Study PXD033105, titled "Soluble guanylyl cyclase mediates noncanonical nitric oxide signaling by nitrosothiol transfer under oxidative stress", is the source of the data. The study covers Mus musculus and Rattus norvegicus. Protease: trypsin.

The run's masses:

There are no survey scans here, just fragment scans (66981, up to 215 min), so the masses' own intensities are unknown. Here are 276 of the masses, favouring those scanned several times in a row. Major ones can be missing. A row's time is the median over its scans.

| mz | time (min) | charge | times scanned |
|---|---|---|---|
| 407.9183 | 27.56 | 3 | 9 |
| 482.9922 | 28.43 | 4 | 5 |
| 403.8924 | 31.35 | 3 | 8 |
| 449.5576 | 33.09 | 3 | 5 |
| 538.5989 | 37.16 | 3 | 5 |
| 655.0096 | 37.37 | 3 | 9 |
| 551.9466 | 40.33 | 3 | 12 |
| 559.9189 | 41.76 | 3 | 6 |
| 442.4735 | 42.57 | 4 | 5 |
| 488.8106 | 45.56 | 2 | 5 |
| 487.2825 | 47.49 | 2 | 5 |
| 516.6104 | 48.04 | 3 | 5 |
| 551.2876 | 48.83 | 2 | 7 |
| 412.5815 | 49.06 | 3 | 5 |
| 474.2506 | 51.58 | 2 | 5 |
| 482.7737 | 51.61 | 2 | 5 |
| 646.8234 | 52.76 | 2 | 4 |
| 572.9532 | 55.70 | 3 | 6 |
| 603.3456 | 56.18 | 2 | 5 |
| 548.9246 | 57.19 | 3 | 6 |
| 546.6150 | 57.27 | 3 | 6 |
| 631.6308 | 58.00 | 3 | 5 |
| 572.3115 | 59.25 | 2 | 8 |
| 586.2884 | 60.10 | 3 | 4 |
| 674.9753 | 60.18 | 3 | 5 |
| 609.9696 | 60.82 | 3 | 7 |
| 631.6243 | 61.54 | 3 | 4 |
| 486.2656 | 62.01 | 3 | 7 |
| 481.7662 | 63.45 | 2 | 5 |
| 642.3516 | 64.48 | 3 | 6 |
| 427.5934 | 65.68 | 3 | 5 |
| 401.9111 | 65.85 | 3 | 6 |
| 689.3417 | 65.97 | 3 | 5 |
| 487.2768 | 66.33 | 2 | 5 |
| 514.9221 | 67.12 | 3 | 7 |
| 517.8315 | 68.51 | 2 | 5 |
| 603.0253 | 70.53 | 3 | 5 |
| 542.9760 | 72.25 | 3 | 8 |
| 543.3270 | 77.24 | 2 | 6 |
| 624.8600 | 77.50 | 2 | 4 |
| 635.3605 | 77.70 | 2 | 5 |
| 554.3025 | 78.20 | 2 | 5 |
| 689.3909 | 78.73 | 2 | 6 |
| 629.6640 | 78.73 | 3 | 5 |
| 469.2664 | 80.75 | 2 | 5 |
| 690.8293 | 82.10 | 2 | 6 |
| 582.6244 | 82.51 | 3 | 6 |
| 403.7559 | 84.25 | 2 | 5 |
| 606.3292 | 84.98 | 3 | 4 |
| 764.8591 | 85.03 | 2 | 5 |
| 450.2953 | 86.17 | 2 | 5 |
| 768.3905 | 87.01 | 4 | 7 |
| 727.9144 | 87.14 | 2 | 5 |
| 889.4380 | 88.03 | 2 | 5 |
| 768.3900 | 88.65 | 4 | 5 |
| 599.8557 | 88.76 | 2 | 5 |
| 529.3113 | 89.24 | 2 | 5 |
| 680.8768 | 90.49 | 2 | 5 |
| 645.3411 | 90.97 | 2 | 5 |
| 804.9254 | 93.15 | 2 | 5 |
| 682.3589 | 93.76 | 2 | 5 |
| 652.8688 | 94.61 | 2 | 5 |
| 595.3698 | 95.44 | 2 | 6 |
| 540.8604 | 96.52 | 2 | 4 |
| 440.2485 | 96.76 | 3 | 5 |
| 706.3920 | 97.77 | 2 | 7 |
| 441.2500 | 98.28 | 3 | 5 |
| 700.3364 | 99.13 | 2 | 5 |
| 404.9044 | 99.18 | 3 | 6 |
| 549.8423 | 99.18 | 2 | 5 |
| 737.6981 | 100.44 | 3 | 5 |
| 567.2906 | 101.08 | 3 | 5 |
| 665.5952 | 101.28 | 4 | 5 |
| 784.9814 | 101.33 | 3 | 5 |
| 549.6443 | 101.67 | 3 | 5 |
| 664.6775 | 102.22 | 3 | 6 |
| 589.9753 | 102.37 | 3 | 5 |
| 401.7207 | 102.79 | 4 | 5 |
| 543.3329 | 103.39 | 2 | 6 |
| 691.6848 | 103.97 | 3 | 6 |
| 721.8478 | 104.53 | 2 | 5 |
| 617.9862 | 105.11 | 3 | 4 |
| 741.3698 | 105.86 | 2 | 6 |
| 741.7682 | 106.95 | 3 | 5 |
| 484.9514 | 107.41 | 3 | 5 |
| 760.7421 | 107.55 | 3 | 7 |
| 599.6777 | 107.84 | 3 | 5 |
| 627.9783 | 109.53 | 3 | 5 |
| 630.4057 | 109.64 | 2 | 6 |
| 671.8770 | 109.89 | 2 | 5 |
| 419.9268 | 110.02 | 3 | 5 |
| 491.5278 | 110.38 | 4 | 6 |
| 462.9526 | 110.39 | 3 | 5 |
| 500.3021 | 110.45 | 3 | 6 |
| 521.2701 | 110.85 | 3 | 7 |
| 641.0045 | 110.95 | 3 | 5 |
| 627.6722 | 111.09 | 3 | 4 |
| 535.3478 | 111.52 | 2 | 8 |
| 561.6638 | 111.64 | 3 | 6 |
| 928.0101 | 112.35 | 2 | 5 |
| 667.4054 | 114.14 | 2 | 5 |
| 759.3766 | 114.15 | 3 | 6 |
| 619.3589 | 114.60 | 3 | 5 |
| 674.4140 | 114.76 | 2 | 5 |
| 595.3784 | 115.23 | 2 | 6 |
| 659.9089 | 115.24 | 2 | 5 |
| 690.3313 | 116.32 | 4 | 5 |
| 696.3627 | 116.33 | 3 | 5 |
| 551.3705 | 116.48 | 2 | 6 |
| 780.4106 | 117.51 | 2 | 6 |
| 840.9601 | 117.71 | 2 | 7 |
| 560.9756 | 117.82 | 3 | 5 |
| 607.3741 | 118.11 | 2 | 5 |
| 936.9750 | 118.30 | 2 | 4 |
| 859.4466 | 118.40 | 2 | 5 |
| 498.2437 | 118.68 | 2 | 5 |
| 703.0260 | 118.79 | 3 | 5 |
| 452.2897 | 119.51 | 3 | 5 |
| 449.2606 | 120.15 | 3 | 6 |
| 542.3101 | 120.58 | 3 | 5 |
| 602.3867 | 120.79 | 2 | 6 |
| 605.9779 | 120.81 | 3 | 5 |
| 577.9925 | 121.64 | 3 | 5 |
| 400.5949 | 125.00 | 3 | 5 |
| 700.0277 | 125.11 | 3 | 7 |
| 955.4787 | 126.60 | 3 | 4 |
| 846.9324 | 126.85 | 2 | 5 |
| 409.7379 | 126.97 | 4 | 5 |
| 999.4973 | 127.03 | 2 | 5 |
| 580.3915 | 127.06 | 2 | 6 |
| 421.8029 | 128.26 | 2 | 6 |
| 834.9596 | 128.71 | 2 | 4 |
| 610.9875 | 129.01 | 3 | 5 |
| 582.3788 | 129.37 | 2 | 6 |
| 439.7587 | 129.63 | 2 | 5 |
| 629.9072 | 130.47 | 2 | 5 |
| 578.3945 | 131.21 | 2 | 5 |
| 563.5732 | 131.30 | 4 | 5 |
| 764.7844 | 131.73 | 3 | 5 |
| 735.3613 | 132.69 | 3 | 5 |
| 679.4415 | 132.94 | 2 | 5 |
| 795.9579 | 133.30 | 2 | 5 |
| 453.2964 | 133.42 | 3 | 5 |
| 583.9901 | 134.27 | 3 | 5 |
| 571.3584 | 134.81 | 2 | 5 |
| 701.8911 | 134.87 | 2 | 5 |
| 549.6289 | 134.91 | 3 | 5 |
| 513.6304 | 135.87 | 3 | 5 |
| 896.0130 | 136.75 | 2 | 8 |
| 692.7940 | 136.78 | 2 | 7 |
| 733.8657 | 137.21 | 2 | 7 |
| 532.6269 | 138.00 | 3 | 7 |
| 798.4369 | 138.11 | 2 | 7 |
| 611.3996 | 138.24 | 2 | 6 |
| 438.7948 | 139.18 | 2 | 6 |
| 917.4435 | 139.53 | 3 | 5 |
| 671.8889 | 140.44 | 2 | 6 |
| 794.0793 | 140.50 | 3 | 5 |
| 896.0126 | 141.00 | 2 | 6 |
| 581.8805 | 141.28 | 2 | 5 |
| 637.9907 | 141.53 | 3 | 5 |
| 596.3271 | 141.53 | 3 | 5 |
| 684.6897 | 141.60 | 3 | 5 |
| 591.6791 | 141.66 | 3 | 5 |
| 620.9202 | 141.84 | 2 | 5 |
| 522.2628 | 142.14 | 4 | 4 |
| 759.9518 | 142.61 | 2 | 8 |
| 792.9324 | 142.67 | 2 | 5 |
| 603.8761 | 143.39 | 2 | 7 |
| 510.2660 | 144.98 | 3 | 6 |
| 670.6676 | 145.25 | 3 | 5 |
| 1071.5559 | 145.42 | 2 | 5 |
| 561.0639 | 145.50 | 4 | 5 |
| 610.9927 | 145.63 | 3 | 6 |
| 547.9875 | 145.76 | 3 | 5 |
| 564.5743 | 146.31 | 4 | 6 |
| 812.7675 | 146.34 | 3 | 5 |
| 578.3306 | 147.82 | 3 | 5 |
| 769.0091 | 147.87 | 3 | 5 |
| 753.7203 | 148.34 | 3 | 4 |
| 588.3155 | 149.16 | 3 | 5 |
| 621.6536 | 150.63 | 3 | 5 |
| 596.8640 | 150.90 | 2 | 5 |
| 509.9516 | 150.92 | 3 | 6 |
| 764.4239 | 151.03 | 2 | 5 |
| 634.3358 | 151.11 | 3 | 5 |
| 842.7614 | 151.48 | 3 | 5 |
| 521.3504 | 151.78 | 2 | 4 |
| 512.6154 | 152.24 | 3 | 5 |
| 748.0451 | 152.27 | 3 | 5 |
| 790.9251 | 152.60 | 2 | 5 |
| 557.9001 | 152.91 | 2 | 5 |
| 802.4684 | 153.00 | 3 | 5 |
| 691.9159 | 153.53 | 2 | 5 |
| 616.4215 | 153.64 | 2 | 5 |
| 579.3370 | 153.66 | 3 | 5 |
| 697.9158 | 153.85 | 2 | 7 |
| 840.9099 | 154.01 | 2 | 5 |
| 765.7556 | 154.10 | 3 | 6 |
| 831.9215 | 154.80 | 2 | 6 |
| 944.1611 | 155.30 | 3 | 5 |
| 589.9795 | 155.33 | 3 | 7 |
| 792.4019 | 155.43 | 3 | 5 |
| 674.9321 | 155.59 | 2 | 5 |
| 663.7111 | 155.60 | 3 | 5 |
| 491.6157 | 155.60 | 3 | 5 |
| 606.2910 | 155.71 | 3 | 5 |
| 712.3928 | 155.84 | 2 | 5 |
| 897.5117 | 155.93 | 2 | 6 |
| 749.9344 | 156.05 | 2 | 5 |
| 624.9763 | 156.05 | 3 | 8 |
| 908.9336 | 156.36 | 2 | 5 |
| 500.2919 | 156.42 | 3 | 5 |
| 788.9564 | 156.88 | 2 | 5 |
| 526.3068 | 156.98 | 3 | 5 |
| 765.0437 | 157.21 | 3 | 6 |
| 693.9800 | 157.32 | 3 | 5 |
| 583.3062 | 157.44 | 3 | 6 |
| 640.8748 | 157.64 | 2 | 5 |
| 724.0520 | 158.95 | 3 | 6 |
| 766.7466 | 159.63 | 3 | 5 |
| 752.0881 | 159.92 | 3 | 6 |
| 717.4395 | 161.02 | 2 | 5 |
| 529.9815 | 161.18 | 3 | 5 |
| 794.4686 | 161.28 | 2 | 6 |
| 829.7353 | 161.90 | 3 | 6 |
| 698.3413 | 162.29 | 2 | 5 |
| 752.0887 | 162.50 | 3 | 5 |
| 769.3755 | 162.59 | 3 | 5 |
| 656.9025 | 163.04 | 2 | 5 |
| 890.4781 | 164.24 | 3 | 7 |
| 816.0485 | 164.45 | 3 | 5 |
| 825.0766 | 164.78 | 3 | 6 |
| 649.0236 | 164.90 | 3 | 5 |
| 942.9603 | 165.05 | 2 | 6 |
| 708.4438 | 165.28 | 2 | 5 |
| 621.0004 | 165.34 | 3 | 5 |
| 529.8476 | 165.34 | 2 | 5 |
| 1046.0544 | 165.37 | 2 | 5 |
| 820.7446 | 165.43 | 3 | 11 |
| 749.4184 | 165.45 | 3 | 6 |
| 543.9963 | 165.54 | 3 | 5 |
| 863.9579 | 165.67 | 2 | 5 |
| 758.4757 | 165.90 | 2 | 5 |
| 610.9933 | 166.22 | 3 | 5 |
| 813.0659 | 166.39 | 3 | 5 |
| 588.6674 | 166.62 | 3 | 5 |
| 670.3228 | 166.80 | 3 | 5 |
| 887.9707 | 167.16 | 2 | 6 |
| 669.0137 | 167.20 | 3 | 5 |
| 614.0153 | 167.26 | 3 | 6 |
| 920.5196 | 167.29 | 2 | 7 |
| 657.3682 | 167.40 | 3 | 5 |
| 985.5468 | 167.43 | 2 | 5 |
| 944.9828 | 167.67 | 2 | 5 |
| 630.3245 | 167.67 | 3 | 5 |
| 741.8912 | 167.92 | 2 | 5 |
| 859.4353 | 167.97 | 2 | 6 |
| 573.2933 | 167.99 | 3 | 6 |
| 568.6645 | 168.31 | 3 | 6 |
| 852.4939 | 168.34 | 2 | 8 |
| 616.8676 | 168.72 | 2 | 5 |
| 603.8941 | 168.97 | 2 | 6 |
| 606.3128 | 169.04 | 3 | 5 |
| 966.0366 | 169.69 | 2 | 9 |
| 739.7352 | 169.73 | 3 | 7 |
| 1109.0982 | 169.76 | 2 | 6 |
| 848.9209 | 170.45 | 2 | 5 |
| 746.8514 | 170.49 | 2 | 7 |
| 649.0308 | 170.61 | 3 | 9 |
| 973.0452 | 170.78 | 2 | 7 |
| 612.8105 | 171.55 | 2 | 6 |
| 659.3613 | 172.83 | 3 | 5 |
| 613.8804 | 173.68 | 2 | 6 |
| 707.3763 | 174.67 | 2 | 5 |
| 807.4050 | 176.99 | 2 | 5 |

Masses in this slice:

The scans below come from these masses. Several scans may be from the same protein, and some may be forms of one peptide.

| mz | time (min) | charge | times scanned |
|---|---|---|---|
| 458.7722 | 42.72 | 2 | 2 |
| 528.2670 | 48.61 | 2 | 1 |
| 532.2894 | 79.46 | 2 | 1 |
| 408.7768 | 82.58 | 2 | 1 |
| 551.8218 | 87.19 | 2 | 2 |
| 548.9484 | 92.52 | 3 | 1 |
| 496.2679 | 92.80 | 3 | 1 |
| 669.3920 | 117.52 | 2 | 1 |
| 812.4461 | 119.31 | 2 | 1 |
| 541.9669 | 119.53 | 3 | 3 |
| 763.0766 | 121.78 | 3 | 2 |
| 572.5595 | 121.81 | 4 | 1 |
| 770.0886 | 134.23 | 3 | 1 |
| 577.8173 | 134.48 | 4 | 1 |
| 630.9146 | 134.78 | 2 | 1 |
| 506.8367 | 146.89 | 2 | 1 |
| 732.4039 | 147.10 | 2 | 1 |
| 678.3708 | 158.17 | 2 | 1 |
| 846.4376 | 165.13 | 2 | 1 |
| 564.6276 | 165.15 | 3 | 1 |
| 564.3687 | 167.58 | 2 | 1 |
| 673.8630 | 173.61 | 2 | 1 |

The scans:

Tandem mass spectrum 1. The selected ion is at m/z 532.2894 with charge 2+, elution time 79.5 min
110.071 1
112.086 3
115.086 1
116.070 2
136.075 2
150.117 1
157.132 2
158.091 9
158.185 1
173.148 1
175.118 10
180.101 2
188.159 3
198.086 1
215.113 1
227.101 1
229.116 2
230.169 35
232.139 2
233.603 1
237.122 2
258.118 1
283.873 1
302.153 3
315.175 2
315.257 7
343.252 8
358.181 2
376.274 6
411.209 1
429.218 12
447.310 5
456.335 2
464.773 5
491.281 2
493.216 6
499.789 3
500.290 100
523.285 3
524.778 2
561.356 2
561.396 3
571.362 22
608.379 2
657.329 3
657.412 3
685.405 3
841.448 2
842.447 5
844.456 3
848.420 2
Ions assigned:
- y1 +R, 175.118
- y2 +G, 232.139
- y4 +NM(ox), 493.216
- b1 +(tmt)-I, 343.252
- b2 +L, 456.335
- b3 +D, 571.362
- b4 +N, 685.405
- y1-NH3, 158.091
- y2-NH3, 215.113
- y3-CH4SO, 315.175
- y4-CH4SO, 429.218
- y6-CH4SO, 657.329
- a1, 315.257
- a4, 657.412
- precursor-CH4SO^2+, 500.290
- precursor-H2O^2+, 523.285
- imm R-NH3, 112.086
- whole tag, 230.169
Sequence: (tmt)-ILDNM(ox)GR
Confidence: 0.99

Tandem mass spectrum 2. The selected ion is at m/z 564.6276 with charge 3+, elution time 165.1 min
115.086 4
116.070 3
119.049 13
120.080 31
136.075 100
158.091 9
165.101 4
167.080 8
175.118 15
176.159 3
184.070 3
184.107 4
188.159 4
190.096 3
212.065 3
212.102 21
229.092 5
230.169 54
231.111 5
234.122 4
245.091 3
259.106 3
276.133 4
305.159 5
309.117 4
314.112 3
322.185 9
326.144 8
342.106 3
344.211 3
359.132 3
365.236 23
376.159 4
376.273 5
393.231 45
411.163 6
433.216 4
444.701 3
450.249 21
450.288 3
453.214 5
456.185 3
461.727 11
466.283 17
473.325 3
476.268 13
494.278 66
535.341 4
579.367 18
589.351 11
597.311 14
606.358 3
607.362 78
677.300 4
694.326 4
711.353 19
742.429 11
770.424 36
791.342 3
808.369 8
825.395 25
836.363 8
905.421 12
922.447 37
Ions assigned:
- y1 +R, 175.118
- y2 +F, 322.185
- y4 +FQ, 597.311
- y5 +N, 711.353
- y6 +N, 825.395
- y7 +P, 922.447
- y7^2+, 461.727
- b1 +(tmt)-Y, 393.231
- b2 +T, 494.278
- b3 +L, 607.362
- b4 +Y, 770.424
- y1-NH3, 158.091
- y2-NH3, 305.159
- y3-NH3, 433.216
- y5-NH3, 694.326
- y6-NH3, 808.369
- y7-NH3, 905.421
- y7-NH3^2+, 453.214
- b2-H2O, 476.268
- b3-H2O, 589.351
- a1, 365.236
- a2, 466.283
- a3, 579.367
- a4, 742.429
- int PN-CO, 184.107
- int PN, 212.102
- int NN, 229.092
- int FQ, 276.133
- int PNN, 326.144
- int NNF, 376.159
- imm F, 120.080
- imm Y, 136.075
- whole tag, 230.169
Sequence: (tmt)-YTLYPNNFQFR
Confidence: 0.99

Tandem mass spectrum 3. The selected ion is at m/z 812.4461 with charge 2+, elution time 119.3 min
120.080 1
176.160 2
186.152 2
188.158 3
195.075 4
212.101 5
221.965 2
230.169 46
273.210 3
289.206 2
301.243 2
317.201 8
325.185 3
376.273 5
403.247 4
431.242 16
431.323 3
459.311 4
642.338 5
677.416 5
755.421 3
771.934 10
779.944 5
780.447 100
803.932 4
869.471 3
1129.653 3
Ions assigned:
- y1 +K(tmt), 376.273
- y5, 869.471
- b1 +(tmt)-S, 317.201
- b2 +N, 431.242
- b4 +PN, 642.338
- b5 +I, 755.421
- y2-CH4SO, 459.311
- y4-CH4SO, 677.416
- y8-CH4SO, 1129.653
- a1, 289.206
- a2, 403.247
- precursor-CH4SO^2+, 780.447
- precursor-NH3^2+, 803.932
- int PNI, 325.185
- imm F, 120.080
- whole tag, 230.169
Sequence: (tmt)-SNPNIQAFM(ox)K(tmt)
Confidence: 0.99

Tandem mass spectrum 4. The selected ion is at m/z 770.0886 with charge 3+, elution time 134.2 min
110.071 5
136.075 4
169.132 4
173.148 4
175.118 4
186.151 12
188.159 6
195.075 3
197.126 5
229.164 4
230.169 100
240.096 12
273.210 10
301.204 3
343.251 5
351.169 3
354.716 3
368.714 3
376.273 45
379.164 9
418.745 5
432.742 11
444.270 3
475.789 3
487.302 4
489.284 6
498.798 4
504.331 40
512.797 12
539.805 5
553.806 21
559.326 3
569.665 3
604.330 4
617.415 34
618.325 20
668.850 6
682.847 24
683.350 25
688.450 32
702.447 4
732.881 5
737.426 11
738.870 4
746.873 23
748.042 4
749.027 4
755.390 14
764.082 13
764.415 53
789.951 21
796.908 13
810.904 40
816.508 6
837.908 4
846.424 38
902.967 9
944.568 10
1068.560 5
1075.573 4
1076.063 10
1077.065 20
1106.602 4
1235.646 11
Ions assigned:
- y1 +K(tmt), 376.273
- y2 +Q, 504.331
- y3 +L, 617.415
- y4 +A, 688.450
- y5 +Q, 816.508
- y6 +Q, 944.568
- b1 +(tmt)-C(mmts), 379.164
- b2^2+ +K(tmt), 368.714
- b3^2+ +Q, 432.742
- b4^2+ +L, 489.284
- b5 +E, 1106.602
- b5^2+, 553.806
- b6 +E, 1235.646
- b6^2+, 618.325
- b7^2+ +E, 682.847
- b8^2+ +Q, 746.873
- b9^2+ +Q, 810.904
- b10^2+ +A, 846.424
- b11^2+ +L, 902.967
- y2-NH3, 487.302
- b10-NH3^2+, 837.908
- a1, 351.169
- precursor-H2O^3+, 764.082
- precursor-NH3^3+, 764.415
- whole tag, 230.169
- b7^2+ isotope, 683.350
Sequence: (tmt)-C(mmts)K(tmt)QLEEEQQALQK(tmt)
Confidence: 0.99

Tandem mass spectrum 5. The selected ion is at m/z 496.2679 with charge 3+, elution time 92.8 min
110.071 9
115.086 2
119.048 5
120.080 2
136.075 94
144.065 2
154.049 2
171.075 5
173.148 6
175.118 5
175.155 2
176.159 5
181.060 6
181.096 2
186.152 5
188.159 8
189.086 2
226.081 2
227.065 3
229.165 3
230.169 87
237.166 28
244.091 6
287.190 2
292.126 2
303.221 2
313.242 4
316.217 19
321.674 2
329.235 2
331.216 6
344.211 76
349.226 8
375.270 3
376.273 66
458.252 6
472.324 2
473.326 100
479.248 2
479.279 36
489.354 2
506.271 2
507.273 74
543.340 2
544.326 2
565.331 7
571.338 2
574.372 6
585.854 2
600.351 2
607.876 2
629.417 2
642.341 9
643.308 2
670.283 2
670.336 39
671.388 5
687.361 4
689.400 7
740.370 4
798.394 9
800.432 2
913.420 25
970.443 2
Ions assigned:
- y1 +K(tmt), 376.273
- y2 +P, 473.326
- y2^2+, 237.166
- y3 +T, 574.372
- y4 +D, 689.400
- b1 +(tmt)-N, 344.211
- b2 +Y, 507.273
- b3 +Y, 670.336
- b4 +Q, 798.394
- b5 +D, 913.420
- y4-H2O, 671.388
- y5-NH3, 800.432
- a1, 316.217
- a2, 479.279
- a3, 642.341
- int QD, 244.091
- int YQ, 292.126
- imm Y, 136.075
- whole tag, 230.169
Sequence: (tmt)-NYYQDTPK(tmt)
Confidence: 0.99

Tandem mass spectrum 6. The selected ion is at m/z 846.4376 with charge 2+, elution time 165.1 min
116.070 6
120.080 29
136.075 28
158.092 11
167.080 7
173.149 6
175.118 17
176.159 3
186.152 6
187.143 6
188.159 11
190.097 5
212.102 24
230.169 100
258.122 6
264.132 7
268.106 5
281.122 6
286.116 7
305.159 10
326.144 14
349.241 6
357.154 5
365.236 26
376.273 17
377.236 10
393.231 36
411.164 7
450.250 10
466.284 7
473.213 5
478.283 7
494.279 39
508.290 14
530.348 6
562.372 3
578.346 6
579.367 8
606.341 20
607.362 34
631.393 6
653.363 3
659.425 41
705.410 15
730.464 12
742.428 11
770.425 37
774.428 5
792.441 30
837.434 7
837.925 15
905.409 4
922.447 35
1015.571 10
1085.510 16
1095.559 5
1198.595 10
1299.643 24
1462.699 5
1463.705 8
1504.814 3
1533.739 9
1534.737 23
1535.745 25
The same neutral mass as scan 2, in a different charge state and at about the same time. The peaks in common include scan 2's b1, b2, b3, b4, y1 and y7.
Ions assigned:
- y1 +R, 175.118
- y7, 922.447
- y8 +Y, 1085.510
- y9 +L, 1198.595
- y10 +T, 1299.643
- b1 +(tmt)-Y, 393.231
- b2 +T, 494.279
- b3 +L, 607.362
- b4 +Y, 770.425
- b7 +PNN, 1095.559
- y1-NH3, 158.092
- y2-NH3, 305.159
- a1, 365.236
- a2, 466.284
- a3, 579.367
- a4, 742.428
- precursor-H2O^2+, 837.434
- precursor-NH3^2+, 837.925
- int PN, 212.102
- int PNN, 326.144
- int PNNF, 473.213
- imm F, 120.080
- imm Y, 136.075
- whole tag, 230.169
Sequence: (tmt)-YTLYPNNFQFR
Confidence: 0.99

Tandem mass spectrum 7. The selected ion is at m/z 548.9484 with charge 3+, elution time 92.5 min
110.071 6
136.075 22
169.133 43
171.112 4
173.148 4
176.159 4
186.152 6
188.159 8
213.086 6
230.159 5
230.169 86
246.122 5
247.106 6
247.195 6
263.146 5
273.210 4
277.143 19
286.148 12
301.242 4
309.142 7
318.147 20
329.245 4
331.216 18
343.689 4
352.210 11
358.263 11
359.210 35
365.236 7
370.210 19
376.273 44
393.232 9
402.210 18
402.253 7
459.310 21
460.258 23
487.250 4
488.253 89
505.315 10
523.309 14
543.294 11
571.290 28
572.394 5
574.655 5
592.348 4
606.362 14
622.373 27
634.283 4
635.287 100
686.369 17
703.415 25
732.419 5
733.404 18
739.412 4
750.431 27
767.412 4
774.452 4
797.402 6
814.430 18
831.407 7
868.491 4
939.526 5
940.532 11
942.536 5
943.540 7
Ions assigned:
- y1 +K(tmt), 376.273
- y2 +M(ox), 523.309
- y3 +Y, 686.369
- y3^2+, 343.689
- y4 +Q, 814.430
- b1 +(tmt)-E, 359.210
- b2 +E, 488.253
- b3 +M(ox), 635.287
- b5 +PV, 831.407
- y1-H2O, 358.263
- y2-CH4SO, 459.310
- y3-CH4SO, 622.373
- y4-CH4SO, 750.431
- y4-NH3, 797.402
- b3-CH4SO, 571.290
- b5-CH4SO, 767.412
- a1, 331.216
- a2, 460.258
- imm Y, 136.075
- whole tag, 230.169
Sequence: (tmt)-EEM(ox)PVQYM(ox)K(tmt)
Confidence: 0.99

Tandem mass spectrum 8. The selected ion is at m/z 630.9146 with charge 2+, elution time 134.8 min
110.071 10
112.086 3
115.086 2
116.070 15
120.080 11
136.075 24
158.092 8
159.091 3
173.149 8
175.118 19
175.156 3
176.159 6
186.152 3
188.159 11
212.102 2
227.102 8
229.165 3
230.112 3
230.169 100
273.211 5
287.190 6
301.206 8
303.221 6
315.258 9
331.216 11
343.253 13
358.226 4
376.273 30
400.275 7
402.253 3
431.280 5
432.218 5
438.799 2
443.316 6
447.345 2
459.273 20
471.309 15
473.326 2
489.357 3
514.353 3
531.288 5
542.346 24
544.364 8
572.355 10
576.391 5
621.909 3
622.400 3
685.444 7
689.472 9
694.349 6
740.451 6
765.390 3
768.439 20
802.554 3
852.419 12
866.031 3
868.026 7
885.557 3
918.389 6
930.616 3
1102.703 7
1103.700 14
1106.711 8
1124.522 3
Ions assigned:
- y1 +K(tmt), 376.273
- y2 +I, 489.357
- y3 +S, 576.391
- y4 +L, 689.472
- y5 +I, 802.554
- y6 +Q, 930.616
- b1 +(tmt)-T, 331.216
- b2 +Q, 459.273
- b3 +I, 572.355
- b4 +L, 685.444
- b6 +SI, 885.557
- a1, 303.221
- a2, 431.280
- a3, 544.364
- precursor-H2O^2+, 621.909
- precursor-NH3^2+, 622.400
- whole tag, 230.169
Sequence: (tmt)-TQILSIK(tmt)
Confidence: 0.85

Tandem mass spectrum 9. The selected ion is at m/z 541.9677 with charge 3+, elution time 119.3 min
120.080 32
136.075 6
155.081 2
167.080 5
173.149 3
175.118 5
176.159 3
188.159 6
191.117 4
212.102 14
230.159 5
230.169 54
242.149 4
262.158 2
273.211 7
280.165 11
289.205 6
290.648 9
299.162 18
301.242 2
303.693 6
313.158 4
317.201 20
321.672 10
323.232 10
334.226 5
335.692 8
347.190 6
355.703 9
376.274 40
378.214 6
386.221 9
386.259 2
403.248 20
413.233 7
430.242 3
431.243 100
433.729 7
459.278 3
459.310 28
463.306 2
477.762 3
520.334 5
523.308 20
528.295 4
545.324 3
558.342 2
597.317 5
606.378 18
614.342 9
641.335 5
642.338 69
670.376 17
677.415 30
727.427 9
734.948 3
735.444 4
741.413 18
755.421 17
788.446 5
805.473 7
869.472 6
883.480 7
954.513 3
Same neutral mass as scan 3, in a different charge state and at about the same time. Recurring here: scan 3's b1, b2, b4, b5, y1 and y5.
Ions assigned:
- y1 +K(tmt), 376.274
- y2 +M(ox), 523.308
- y2^2+, 262.158
- y3 +F, 670.376
- y3^2+, 335.692
- y4 +A, 741.413
- y5 +Q, 869.472
- b1 +(tmt)-S, 317.201
- b2 +N, 431.243
- b3 +P, 528.295
- b4 +N, 642.338
- b5 +I, 755.421
- b6 +Q, 883.480
- b7 +A, 954.513
- y2-CH4SO, 459.310
- y2-CH4SO^2+, 230.159
- y3-CH4SO, 606.378
- y3-CH4SO^2+, 303.693
- y4-CH4SO, 677.415
- y5-CH4SO, 805.473
- b2-H2O, 413.233
- a1, 289.205
- a2, 403.248
- a4, 614.342
- a5, 727.427
- int NP, 212.102
- int IQ, 242.149
- imm F, 120.080
- whole tag, 230.169
Sequence: (tmt)-SNPNIQAFM(ox)K(tmt)
Confidence: 0.99

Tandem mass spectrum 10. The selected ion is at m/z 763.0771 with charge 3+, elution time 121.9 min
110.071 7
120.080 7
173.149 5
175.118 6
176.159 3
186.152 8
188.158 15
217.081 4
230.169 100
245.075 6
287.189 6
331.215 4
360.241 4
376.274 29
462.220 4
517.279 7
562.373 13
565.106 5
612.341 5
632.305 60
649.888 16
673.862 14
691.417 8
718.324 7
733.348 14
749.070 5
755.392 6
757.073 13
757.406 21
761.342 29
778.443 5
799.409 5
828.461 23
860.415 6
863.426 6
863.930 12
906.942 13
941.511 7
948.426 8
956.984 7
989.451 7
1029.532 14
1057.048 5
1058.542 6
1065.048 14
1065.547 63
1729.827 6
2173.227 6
Ions assigned:
- y1 +K(tmt), 376.274
- y3 +SV, 562.373
- y4 +E, 691.417
- y5 +S, 778.443
- y6 +Y, 941.511
- y7^2+ +K(tmt), 649.888
- y10^2+ +EVE, 828.461
- b1 +(tmt)-G, 287.189
- b3 +TE, 517.279
- b4 +D, 632.305
- b5 +E, 761.342
- b6 +V, 860.415
- b7 +E, 989.451
- b8^2+ +K(tmt), 673.862
- b9^2+ +Y, 755.392
- b11^2+ +SE, 863.426
- b12^2+ +S, 906.942
- a2, 360.241
- a5, 733.348
- precursor-H2O^3+, 757.073
- precursor-NH3^3+, 757.406
- int SE, 217.081
- int ED, 245.075
- whole tag, 230.169
- b11^2+ isotope, 863.930
Sequence: (tmt)-GTEDEVEK(tmt)YSESVK(tmt)
Confidence: 0.99

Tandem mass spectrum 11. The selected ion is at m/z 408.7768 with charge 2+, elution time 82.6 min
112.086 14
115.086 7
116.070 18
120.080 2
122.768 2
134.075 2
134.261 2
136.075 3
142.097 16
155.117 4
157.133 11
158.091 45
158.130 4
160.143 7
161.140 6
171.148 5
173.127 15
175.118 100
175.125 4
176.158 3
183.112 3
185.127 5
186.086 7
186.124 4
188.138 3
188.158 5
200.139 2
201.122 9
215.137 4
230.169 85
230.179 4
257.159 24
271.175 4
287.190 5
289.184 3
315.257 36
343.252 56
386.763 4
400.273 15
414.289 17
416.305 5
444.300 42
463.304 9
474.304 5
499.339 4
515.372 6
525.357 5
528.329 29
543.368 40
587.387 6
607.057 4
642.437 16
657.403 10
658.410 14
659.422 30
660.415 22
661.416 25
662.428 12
Ions assigned: no ion series assigned
Sequence: no confident match

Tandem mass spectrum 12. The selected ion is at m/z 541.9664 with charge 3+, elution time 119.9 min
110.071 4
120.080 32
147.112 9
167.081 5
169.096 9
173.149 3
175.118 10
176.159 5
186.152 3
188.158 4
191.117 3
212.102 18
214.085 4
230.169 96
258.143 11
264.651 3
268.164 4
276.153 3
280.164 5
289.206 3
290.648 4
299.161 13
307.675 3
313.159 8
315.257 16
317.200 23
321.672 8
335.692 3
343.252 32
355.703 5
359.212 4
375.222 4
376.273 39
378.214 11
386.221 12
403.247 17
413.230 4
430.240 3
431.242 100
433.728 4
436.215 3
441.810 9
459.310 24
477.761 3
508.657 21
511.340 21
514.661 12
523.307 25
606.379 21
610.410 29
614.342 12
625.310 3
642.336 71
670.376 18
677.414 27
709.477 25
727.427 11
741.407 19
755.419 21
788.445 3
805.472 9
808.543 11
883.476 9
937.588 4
Same neutral mass as scan 3, at another charge. Recurring here: that scan's b1, b2, b4, b5 and y1.
Ions assigned:
- y1 +K(tmt), 376.273
- y2 +M(ox), 523.307
- y3 +F, 670.376
- y3^2+, 335.692
- y4 +A, 741.407
- b1 +(tmt)-S, 317.200
- b2 +N, 431.242
- b4 +PN, 642.336
- b5 +I, 755.419
- b6 +Q, 883.476
- y2-CH4SO, 459.310
- y3-CH4SO, 606.379
- y4-CH4SO, 677.414
- y5-CH4SO, 805.472
- b2-H2O, 413.230
- b4-NH3, 625.310
- a1, 289.206
- a2, 403.247
- a4, 614.342
- a5, 727.427
- int NP, 212.102
- imm F, 120.080
- whole tag, 230.169
Sequence: (tmt)-SNPNIQAFM(ox)K(tmt)
Confidence: 0.99

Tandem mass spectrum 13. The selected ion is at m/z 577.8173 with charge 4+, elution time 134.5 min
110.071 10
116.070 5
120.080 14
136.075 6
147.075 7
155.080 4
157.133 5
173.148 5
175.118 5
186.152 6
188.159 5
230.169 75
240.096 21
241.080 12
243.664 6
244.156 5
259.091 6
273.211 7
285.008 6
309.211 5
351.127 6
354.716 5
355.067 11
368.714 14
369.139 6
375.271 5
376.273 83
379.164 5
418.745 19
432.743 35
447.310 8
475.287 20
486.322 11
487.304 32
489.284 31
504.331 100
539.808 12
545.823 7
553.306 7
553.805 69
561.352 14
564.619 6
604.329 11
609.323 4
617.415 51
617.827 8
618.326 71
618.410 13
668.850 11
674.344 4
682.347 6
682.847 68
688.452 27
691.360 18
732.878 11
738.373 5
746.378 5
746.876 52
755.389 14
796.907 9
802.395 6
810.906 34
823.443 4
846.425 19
The same neutral mass as scan 4, at another charge and at about the same time. Recurring here: that scan's b7^2+, b8^2+, b9^2+, b10^2+, y1, y2, y3 and y4.
Ions assigned:
- y1 +K(tmt), 376.273
- y2 +Q, 504.331
- y3 +L, 617.415
- y3^2+, 309.211
- y4 +A, 688.452
- b1 +(tmt)-C(mmts), 379.164
- b2^2+ +K(tmt), 368.714
- b3^2+ +Q, 432.743
- b4^2+ +L, 489.284
- b5^2+ +E, 553.805
- b6^2+ +E, 618.326
- b7^2+ +E, 682.847
- b8^2+ +Q, 746.876
- b9^2+ +Q, 810.906
- b10^2+ +A, 846.425
- y2-H2O, 486.322
- y2-NH3, 487.304
- y2-NH3^2+, 244.156
- b6-H2O^2+, 609.323
- b9-NH3^2+, 802.395
- int EE-H2O, 241.080
- int EE, 259.091
- whole tag, 230.169
Sequence: (tmt)-C(mmts)K(tmt)QLEEEQQALQK(tmt)
Confidence: 0.99

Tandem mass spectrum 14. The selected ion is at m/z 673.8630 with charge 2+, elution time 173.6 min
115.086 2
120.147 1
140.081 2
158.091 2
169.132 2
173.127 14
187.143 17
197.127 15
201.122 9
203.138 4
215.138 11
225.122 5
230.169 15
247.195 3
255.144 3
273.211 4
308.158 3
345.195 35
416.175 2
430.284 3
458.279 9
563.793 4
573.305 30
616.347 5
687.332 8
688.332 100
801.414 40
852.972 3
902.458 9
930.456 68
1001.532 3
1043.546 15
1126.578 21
Ions assigned: no ion series assigned
Sequence: no confident match

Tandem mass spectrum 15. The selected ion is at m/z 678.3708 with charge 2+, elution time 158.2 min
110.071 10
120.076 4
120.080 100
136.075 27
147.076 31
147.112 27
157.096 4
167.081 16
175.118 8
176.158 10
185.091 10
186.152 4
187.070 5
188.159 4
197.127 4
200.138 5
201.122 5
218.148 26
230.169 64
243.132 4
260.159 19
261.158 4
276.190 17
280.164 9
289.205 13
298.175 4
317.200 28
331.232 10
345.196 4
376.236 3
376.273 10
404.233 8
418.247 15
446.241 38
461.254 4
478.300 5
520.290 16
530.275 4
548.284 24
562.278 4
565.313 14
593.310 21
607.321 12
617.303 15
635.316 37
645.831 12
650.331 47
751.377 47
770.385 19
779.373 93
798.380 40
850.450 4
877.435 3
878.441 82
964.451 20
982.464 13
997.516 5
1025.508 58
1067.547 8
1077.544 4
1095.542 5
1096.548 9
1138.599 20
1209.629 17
Ions assigned: no ion series assigned
Sequence: unknown

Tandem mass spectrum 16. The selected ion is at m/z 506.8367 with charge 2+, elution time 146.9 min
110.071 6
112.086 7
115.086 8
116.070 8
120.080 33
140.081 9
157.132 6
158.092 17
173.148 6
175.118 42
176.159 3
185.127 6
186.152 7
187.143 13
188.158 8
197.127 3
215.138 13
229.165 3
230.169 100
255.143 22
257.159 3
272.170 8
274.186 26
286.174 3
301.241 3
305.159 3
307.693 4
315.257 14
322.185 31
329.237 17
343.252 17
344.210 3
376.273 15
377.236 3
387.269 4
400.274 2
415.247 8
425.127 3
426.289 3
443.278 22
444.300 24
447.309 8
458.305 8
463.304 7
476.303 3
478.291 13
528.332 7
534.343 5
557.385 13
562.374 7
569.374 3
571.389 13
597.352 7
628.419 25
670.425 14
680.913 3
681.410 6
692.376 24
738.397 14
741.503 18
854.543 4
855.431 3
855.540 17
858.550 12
Ions assigned:
- y1 +R, 175.118
- y2 +P, 272.170
- y5 +LAL, 569.374
- y6 +T, 670.425
- b1 +(tmt)-I, 343.252
- b2 +T, 444.300
- b3 +L, 557.385
- b4 +A, 628.419
- b5 +L, 741.503
- y1-NH3, 158.092
- y2-NH3, 255.143
- b2-H2O, 426.289
- a1, 315.257
- int TLA, 286.174
- imm R-NH3, 112.086
- whole tag, 230.169
Sequence: (tmt)-ITLALPR
Confidence: 0.95

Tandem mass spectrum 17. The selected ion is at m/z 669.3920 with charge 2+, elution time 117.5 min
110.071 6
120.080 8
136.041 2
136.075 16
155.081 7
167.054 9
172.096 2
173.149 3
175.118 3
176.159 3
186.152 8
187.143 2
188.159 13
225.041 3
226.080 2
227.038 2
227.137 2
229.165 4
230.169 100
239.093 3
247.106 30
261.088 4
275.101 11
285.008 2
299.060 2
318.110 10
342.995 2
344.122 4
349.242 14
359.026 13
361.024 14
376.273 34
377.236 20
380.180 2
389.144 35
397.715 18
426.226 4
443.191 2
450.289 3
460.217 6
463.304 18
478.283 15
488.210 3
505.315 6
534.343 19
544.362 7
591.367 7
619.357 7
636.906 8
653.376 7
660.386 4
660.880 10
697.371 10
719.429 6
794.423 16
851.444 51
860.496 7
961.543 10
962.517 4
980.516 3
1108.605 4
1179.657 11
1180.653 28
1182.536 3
Ions assigned:
- y1 +K(tmt), 376.273
- y2 +E, 505.315
- y3 +N, 619.357
- y5 +LQ, 860.496
- y6 +T, 961.543
- b1 +(tmt)-F, 377.236
- b2 +T, 478.283
- b3 +L, 591.367
- b4 +Q, 719.429
- b6 +NE, 962.517
- a1, 349.242
- a2, 450.289
- precursor-H2O^2+, 660.386
- precursor-NH3^2+, 660.880
- imm F, 120.080
- whole tag, 230.169
Sequence: (tmt)-FTLQNEK(tmt)
Confidence: 0.98

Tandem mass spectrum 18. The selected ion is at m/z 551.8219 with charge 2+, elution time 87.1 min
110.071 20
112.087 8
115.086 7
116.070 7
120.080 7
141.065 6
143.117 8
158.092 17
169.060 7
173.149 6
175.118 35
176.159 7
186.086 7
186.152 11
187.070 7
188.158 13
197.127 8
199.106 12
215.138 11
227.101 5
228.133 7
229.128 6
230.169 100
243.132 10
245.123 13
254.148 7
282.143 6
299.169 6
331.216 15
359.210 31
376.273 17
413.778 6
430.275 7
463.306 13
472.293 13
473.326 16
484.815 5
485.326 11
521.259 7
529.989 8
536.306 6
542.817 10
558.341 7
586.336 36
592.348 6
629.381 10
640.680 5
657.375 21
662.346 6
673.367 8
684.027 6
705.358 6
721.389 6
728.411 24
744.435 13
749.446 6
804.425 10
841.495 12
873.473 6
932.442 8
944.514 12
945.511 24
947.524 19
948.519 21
Ions assigned:
- y1 +R, 175.118
- y7, 744.435
- b1 +(tmt)-E, 359.210
- b2 +L, 472.293
- b3 +N, 586.336
- b4 +A, 657.375
- b5 +A, 728.411
- b6 +I, 841.495
- y1-NH3, 158.092
- y2-NH3, 245.123
- a1, 331.216
- a3, 558.341
- a4, 629.381
- precursor-H2O^2+, 542.817
- int LNA, 299.169
- imm R-NH3, 112.087
- whole tag, 230.169
Sequence: (tmt)-ELNAAISR
Confidence: 0.99

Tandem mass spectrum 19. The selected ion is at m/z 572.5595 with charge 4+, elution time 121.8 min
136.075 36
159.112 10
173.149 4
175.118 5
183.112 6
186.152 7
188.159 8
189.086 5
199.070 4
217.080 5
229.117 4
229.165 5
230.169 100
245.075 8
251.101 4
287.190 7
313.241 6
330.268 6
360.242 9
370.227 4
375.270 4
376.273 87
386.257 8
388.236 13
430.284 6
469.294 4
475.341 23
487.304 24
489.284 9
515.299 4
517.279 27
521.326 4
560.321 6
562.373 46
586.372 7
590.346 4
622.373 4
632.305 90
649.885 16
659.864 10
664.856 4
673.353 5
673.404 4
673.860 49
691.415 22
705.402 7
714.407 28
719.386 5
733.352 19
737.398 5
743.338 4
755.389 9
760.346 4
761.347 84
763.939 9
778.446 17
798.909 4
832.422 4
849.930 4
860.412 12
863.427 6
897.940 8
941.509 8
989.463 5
The same neutral mass as scan 10, at another charge and at about the same time. Shared peaks include that scan's b9^2+, b11^2+, y1, y3, y4, y5, y6 and y7^2+.
Ions assigned:
- y1 +K(tmt), 376.273
- y2 +V, 475.341
- y3 +S, 562.373
- y4 +E, 691.415
- y5 +S, 778.446
- y6 +Y, 941.509
- y7^2+ +K(tmt), 649.885
- y8^2+ +E, 714.407
- y9^2+ +V, 763.939
- b1 +(tmt)-G, 287.190
- b2 +T, 388.236
- b3 +E, 517.279
- b4 +D, 632.305
- b5 +E, 761.347
- b6 +V, 860.412
- b7 +E, 989.463
- b8^2+ +K(tmt), 673.860
- b9^2+ +Y, 755.389
- b10^2+ +S, 798.909
- b11^2+ +E, 863.427
- y4-H2O, 673.404
- y8-H2O^2+, 705.402
- b2-H2O, 370.227
- b5-H2O, 743.338
- b8-H2O^2+, 664.856
- b12-H2O^2+, 897.940
- a2, 360.242
- a3, 489.284
- a5, 733.352
- a6, 832.422
- int SE-CO, 189.086
- int SE-H2O, 199.070
- int SE, 217.080
- int EV, 229.117
- int ED, 245.075
- int YS, 251.101
- int EK(tmt)-H2O, 469.294
- int EK(tmt), 487.304
- int K(tmt)Y, 521.326
- int VEK(tmt), 586.372
- int EK(tmt)YS, 737.398
- imm Y, 136.075
- whole tag, 230.169
Sequence: (tmt)-GTEDEVEK(tmt)YSESVK(tmt)
Confidence: 0.99

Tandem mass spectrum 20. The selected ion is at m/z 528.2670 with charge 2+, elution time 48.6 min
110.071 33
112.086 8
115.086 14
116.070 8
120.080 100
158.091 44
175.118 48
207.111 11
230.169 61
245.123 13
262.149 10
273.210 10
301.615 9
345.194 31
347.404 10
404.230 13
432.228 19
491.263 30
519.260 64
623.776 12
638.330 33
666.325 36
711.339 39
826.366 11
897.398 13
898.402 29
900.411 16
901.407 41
Ions assigned:
- y1 +R, 175.118
- y2 +S, 262.149
- y6, 711.339
- b1 +(tmt)-D, 345.194
- b2 +S, 432.228
- b3 +S, 519.260
- b4 +F, 666.325
- y1-NH3, 158.091
- y2-NH3, 245.123
- a2, 404.230
- a3, 491.263
- a4, 638.330
- imm R-NH3, 112.086
- imm F, 120.080
- whole tag, 230.169
Sequence: (tmt)-DSSFQSR
Confidence: 0.99

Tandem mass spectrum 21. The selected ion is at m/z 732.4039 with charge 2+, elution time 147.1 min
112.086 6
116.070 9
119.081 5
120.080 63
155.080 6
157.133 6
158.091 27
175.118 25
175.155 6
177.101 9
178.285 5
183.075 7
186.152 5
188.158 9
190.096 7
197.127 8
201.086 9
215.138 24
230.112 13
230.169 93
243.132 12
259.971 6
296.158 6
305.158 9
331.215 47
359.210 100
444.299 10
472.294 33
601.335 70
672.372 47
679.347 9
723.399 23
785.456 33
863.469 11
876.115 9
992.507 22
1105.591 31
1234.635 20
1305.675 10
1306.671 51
Ions assigned:
- y1 +R, 175.118
- y6, 679.347
- y8 +AI, 863.469
- y9 +E, 992.507
- y10 +I, 1105.591
- b1 +(tmt)-E, 359.210
- b2 +I, 472.294
- b3 +E, 601.335
- b4 +A, 672.372
- b5 +I, 785.456
- y1-NH3, 158.091
- y2-NH3, 305.158
- a1, 331.215
- a2, 444.299
- precursor-H2O^2+, 723.399
- int EA-H2O, 183.075
- int IT-H2O, 197.127
- int EA, 201.086
- int IT, 215.138
- int TQ, 230.112
- int IE, 243.132
- imm R-NH3, 112.086
- imm F, 120.080
- whole tag, 230.169
Sequence: (tmt)-EIEAITQAGFR
Confidence: 0.99

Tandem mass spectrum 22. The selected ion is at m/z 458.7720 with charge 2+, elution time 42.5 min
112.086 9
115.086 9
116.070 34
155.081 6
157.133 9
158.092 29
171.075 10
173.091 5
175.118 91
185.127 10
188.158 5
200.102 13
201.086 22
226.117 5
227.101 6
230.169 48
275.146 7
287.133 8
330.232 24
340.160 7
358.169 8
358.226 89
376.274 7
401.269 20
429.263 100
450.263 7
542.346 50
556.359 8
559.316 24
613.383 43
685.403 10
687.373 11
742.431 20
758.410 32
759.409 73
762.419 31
Ions assigned:
- y1 +R, 175.118
- y5, 559.316
- b2 +(tmt)-AG, 358.226
- b3 +A, 429.263
- b4 +I, 542.346
- b5 +A, 613.383
- b6 +E, 742.431
- y1-NH3, 158.092
- y2-NH3, 287.133
- y3-NH3, 358.169
- a2, 330.232
- a3, 401.269
- precursor-NH3^2+, 450.263
- int AI-CO, 157.133
- int AE-CO, 173.091
- int AI, 185.127
- int AE, 201.086
- imm R-NH3, 112.086
- whole tag, 230.169
Sequence: (tmt)-AGAIAER
Confidence: 0.55

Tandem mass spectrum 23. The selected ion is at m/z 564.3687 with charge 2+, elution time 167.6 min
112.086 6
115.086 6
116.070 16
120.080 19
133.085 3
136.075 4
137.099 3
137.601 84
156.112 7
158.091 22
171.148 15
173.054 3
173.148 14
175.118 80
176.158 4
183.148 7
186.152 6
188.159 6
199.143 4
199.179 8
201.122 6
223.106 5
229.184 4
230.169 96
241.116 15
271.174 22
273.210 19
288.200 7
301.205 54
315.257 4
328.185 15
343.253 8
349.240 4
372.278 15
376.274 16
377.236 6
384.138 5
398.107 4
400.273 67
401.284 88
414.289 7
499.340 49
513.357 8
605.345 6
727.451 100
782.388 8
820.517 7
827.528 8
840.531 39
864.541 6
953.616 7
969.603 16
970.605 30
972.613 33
Ions assigned:
- y1 +R, 175.118
- y2 +L, 288.200
- y3 +L, 401.284
- y7, 827.528
- b1 +(tmt)-A, 301.205
- b2 +V, 400.273
- b3 +V, 499.340
- b5 +LD, 727.451
- b6 +L, 840.531
- b7 +L, 953.616
- y1-NH3, 158.091
- y2-NH3, 271.174
- a1, 273.210
- a2, 372.278
- int VV-CO, 171.148
- int VV, 199.143
- int VLD, 328.185
- imm R-NH3, 112.086
- whole tag, 230.169
Sequence: (tmt)-AVVLDLLR
Confidence: 0.99

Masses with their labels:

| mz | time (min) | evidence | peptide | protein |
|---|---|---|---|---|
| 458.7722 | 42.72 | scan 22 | (tmt)-AGAIAER (uncertain) | Hexa, if the peptide is right |
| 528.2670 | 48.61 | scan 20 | (tmt)-DSSFQSR | Pold1 |
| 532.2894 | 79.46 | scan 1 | (tmt)-ILDNM(ox)GR | Plscr1 |
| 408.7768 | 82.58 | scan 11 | unknown | - |
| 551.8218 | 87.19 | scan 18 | (tmt)-ELNAAISR | Pold1 |
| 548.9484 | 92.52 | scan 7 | (tmt)-EEM(ox)PVQYM(ox)K(tmt) | Hexa |
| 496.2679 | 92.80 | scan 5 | (tmt)-NYYQDTPK(tmt) | Nop16 |
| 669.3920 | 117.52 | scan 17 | (tmt)-FTLQNEK(tmt) | Plscr1 |
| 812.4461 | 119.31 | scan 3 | (tmt)-SNPNIQAFM(ox)K(tmt) | Hexa |
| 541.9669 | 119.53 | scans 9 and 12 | (tmt)-SNPNIQAFM(ox)K(tmt) | Hexa |
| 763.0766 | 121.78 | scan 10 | (tmt)-GTEDEVEK(tmt)YSESVK(tmt) | Tpm2 |
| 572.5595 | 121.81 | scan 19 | (tmt)-GTEDEVEK(tmt)YSESVK(tmt) | Tpm2 |
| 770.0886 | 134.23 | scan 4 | (tmt)-C(mmts)K(tmt)QLEEEQQALQK(tmt) | Tpm2 |
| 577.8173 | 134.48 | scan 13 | (tmt)-C(mmts)K(tmt)QLEEEQQALQK(tmt) | Tpm2 |
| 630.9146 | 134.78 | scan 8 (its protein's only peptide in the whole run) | (tmt)-TQILSIK(tmt) | Il1rap (rests on one peptide) |
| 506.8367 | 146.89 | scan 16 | (tmt)-ITLALPR | Pold1 (or a close relative) |
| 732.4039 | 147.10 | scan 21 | (tmt)-EIEAITQAGFR | Hexa |
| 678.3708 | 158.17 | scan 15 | unknown | - |
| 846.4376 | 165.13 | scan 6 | (tmt)-YTLYPNNFQFR | Hexa |
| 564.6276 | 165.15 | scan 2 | (tmt)-YTLYPNNFQFR | Hexa |
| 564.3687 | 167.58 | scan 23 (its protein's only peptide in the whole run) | (tmt)-AVVLDLLR | Acacb (rests on one peptide) |
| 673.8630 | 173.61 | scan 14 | unknown | - |

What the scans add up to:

- Scans 1 and 17: 2 peptides of Phospholipid scramblase 1 (Plscr1, P58195, Rattus norvegicus). These scans cover residues 181-187 and 234-240 of its 335 residues.
- Scans 2, 3, 6, 7, 9, 12 and 21: 4 peptides of Beta-hexosaminidase subunit alpha (Hexa, Q641X3, Rattus norvegicus). These scans cover residues 37-47, 331-340 and 393-412 of its 528 residues. Scan 22 may belong here too.
- Scans 4, 10, 13 and 19: 2 peptides of Tropomyosin beta chain (Tpm2, P58775, Rattus norvegicus). These scans cover residues 36-48 and 52-65 of its 284 residues.
- Scans 16, 18 and 20: 3 peptides of DNA polymerase delta catalytic subunit (Pold1, O54747, Rattus norvegicus). These scans cover residues 163-170, 208-214 and 429-435 of its 1103 residues. 1 of the peptides could also come from a close relative.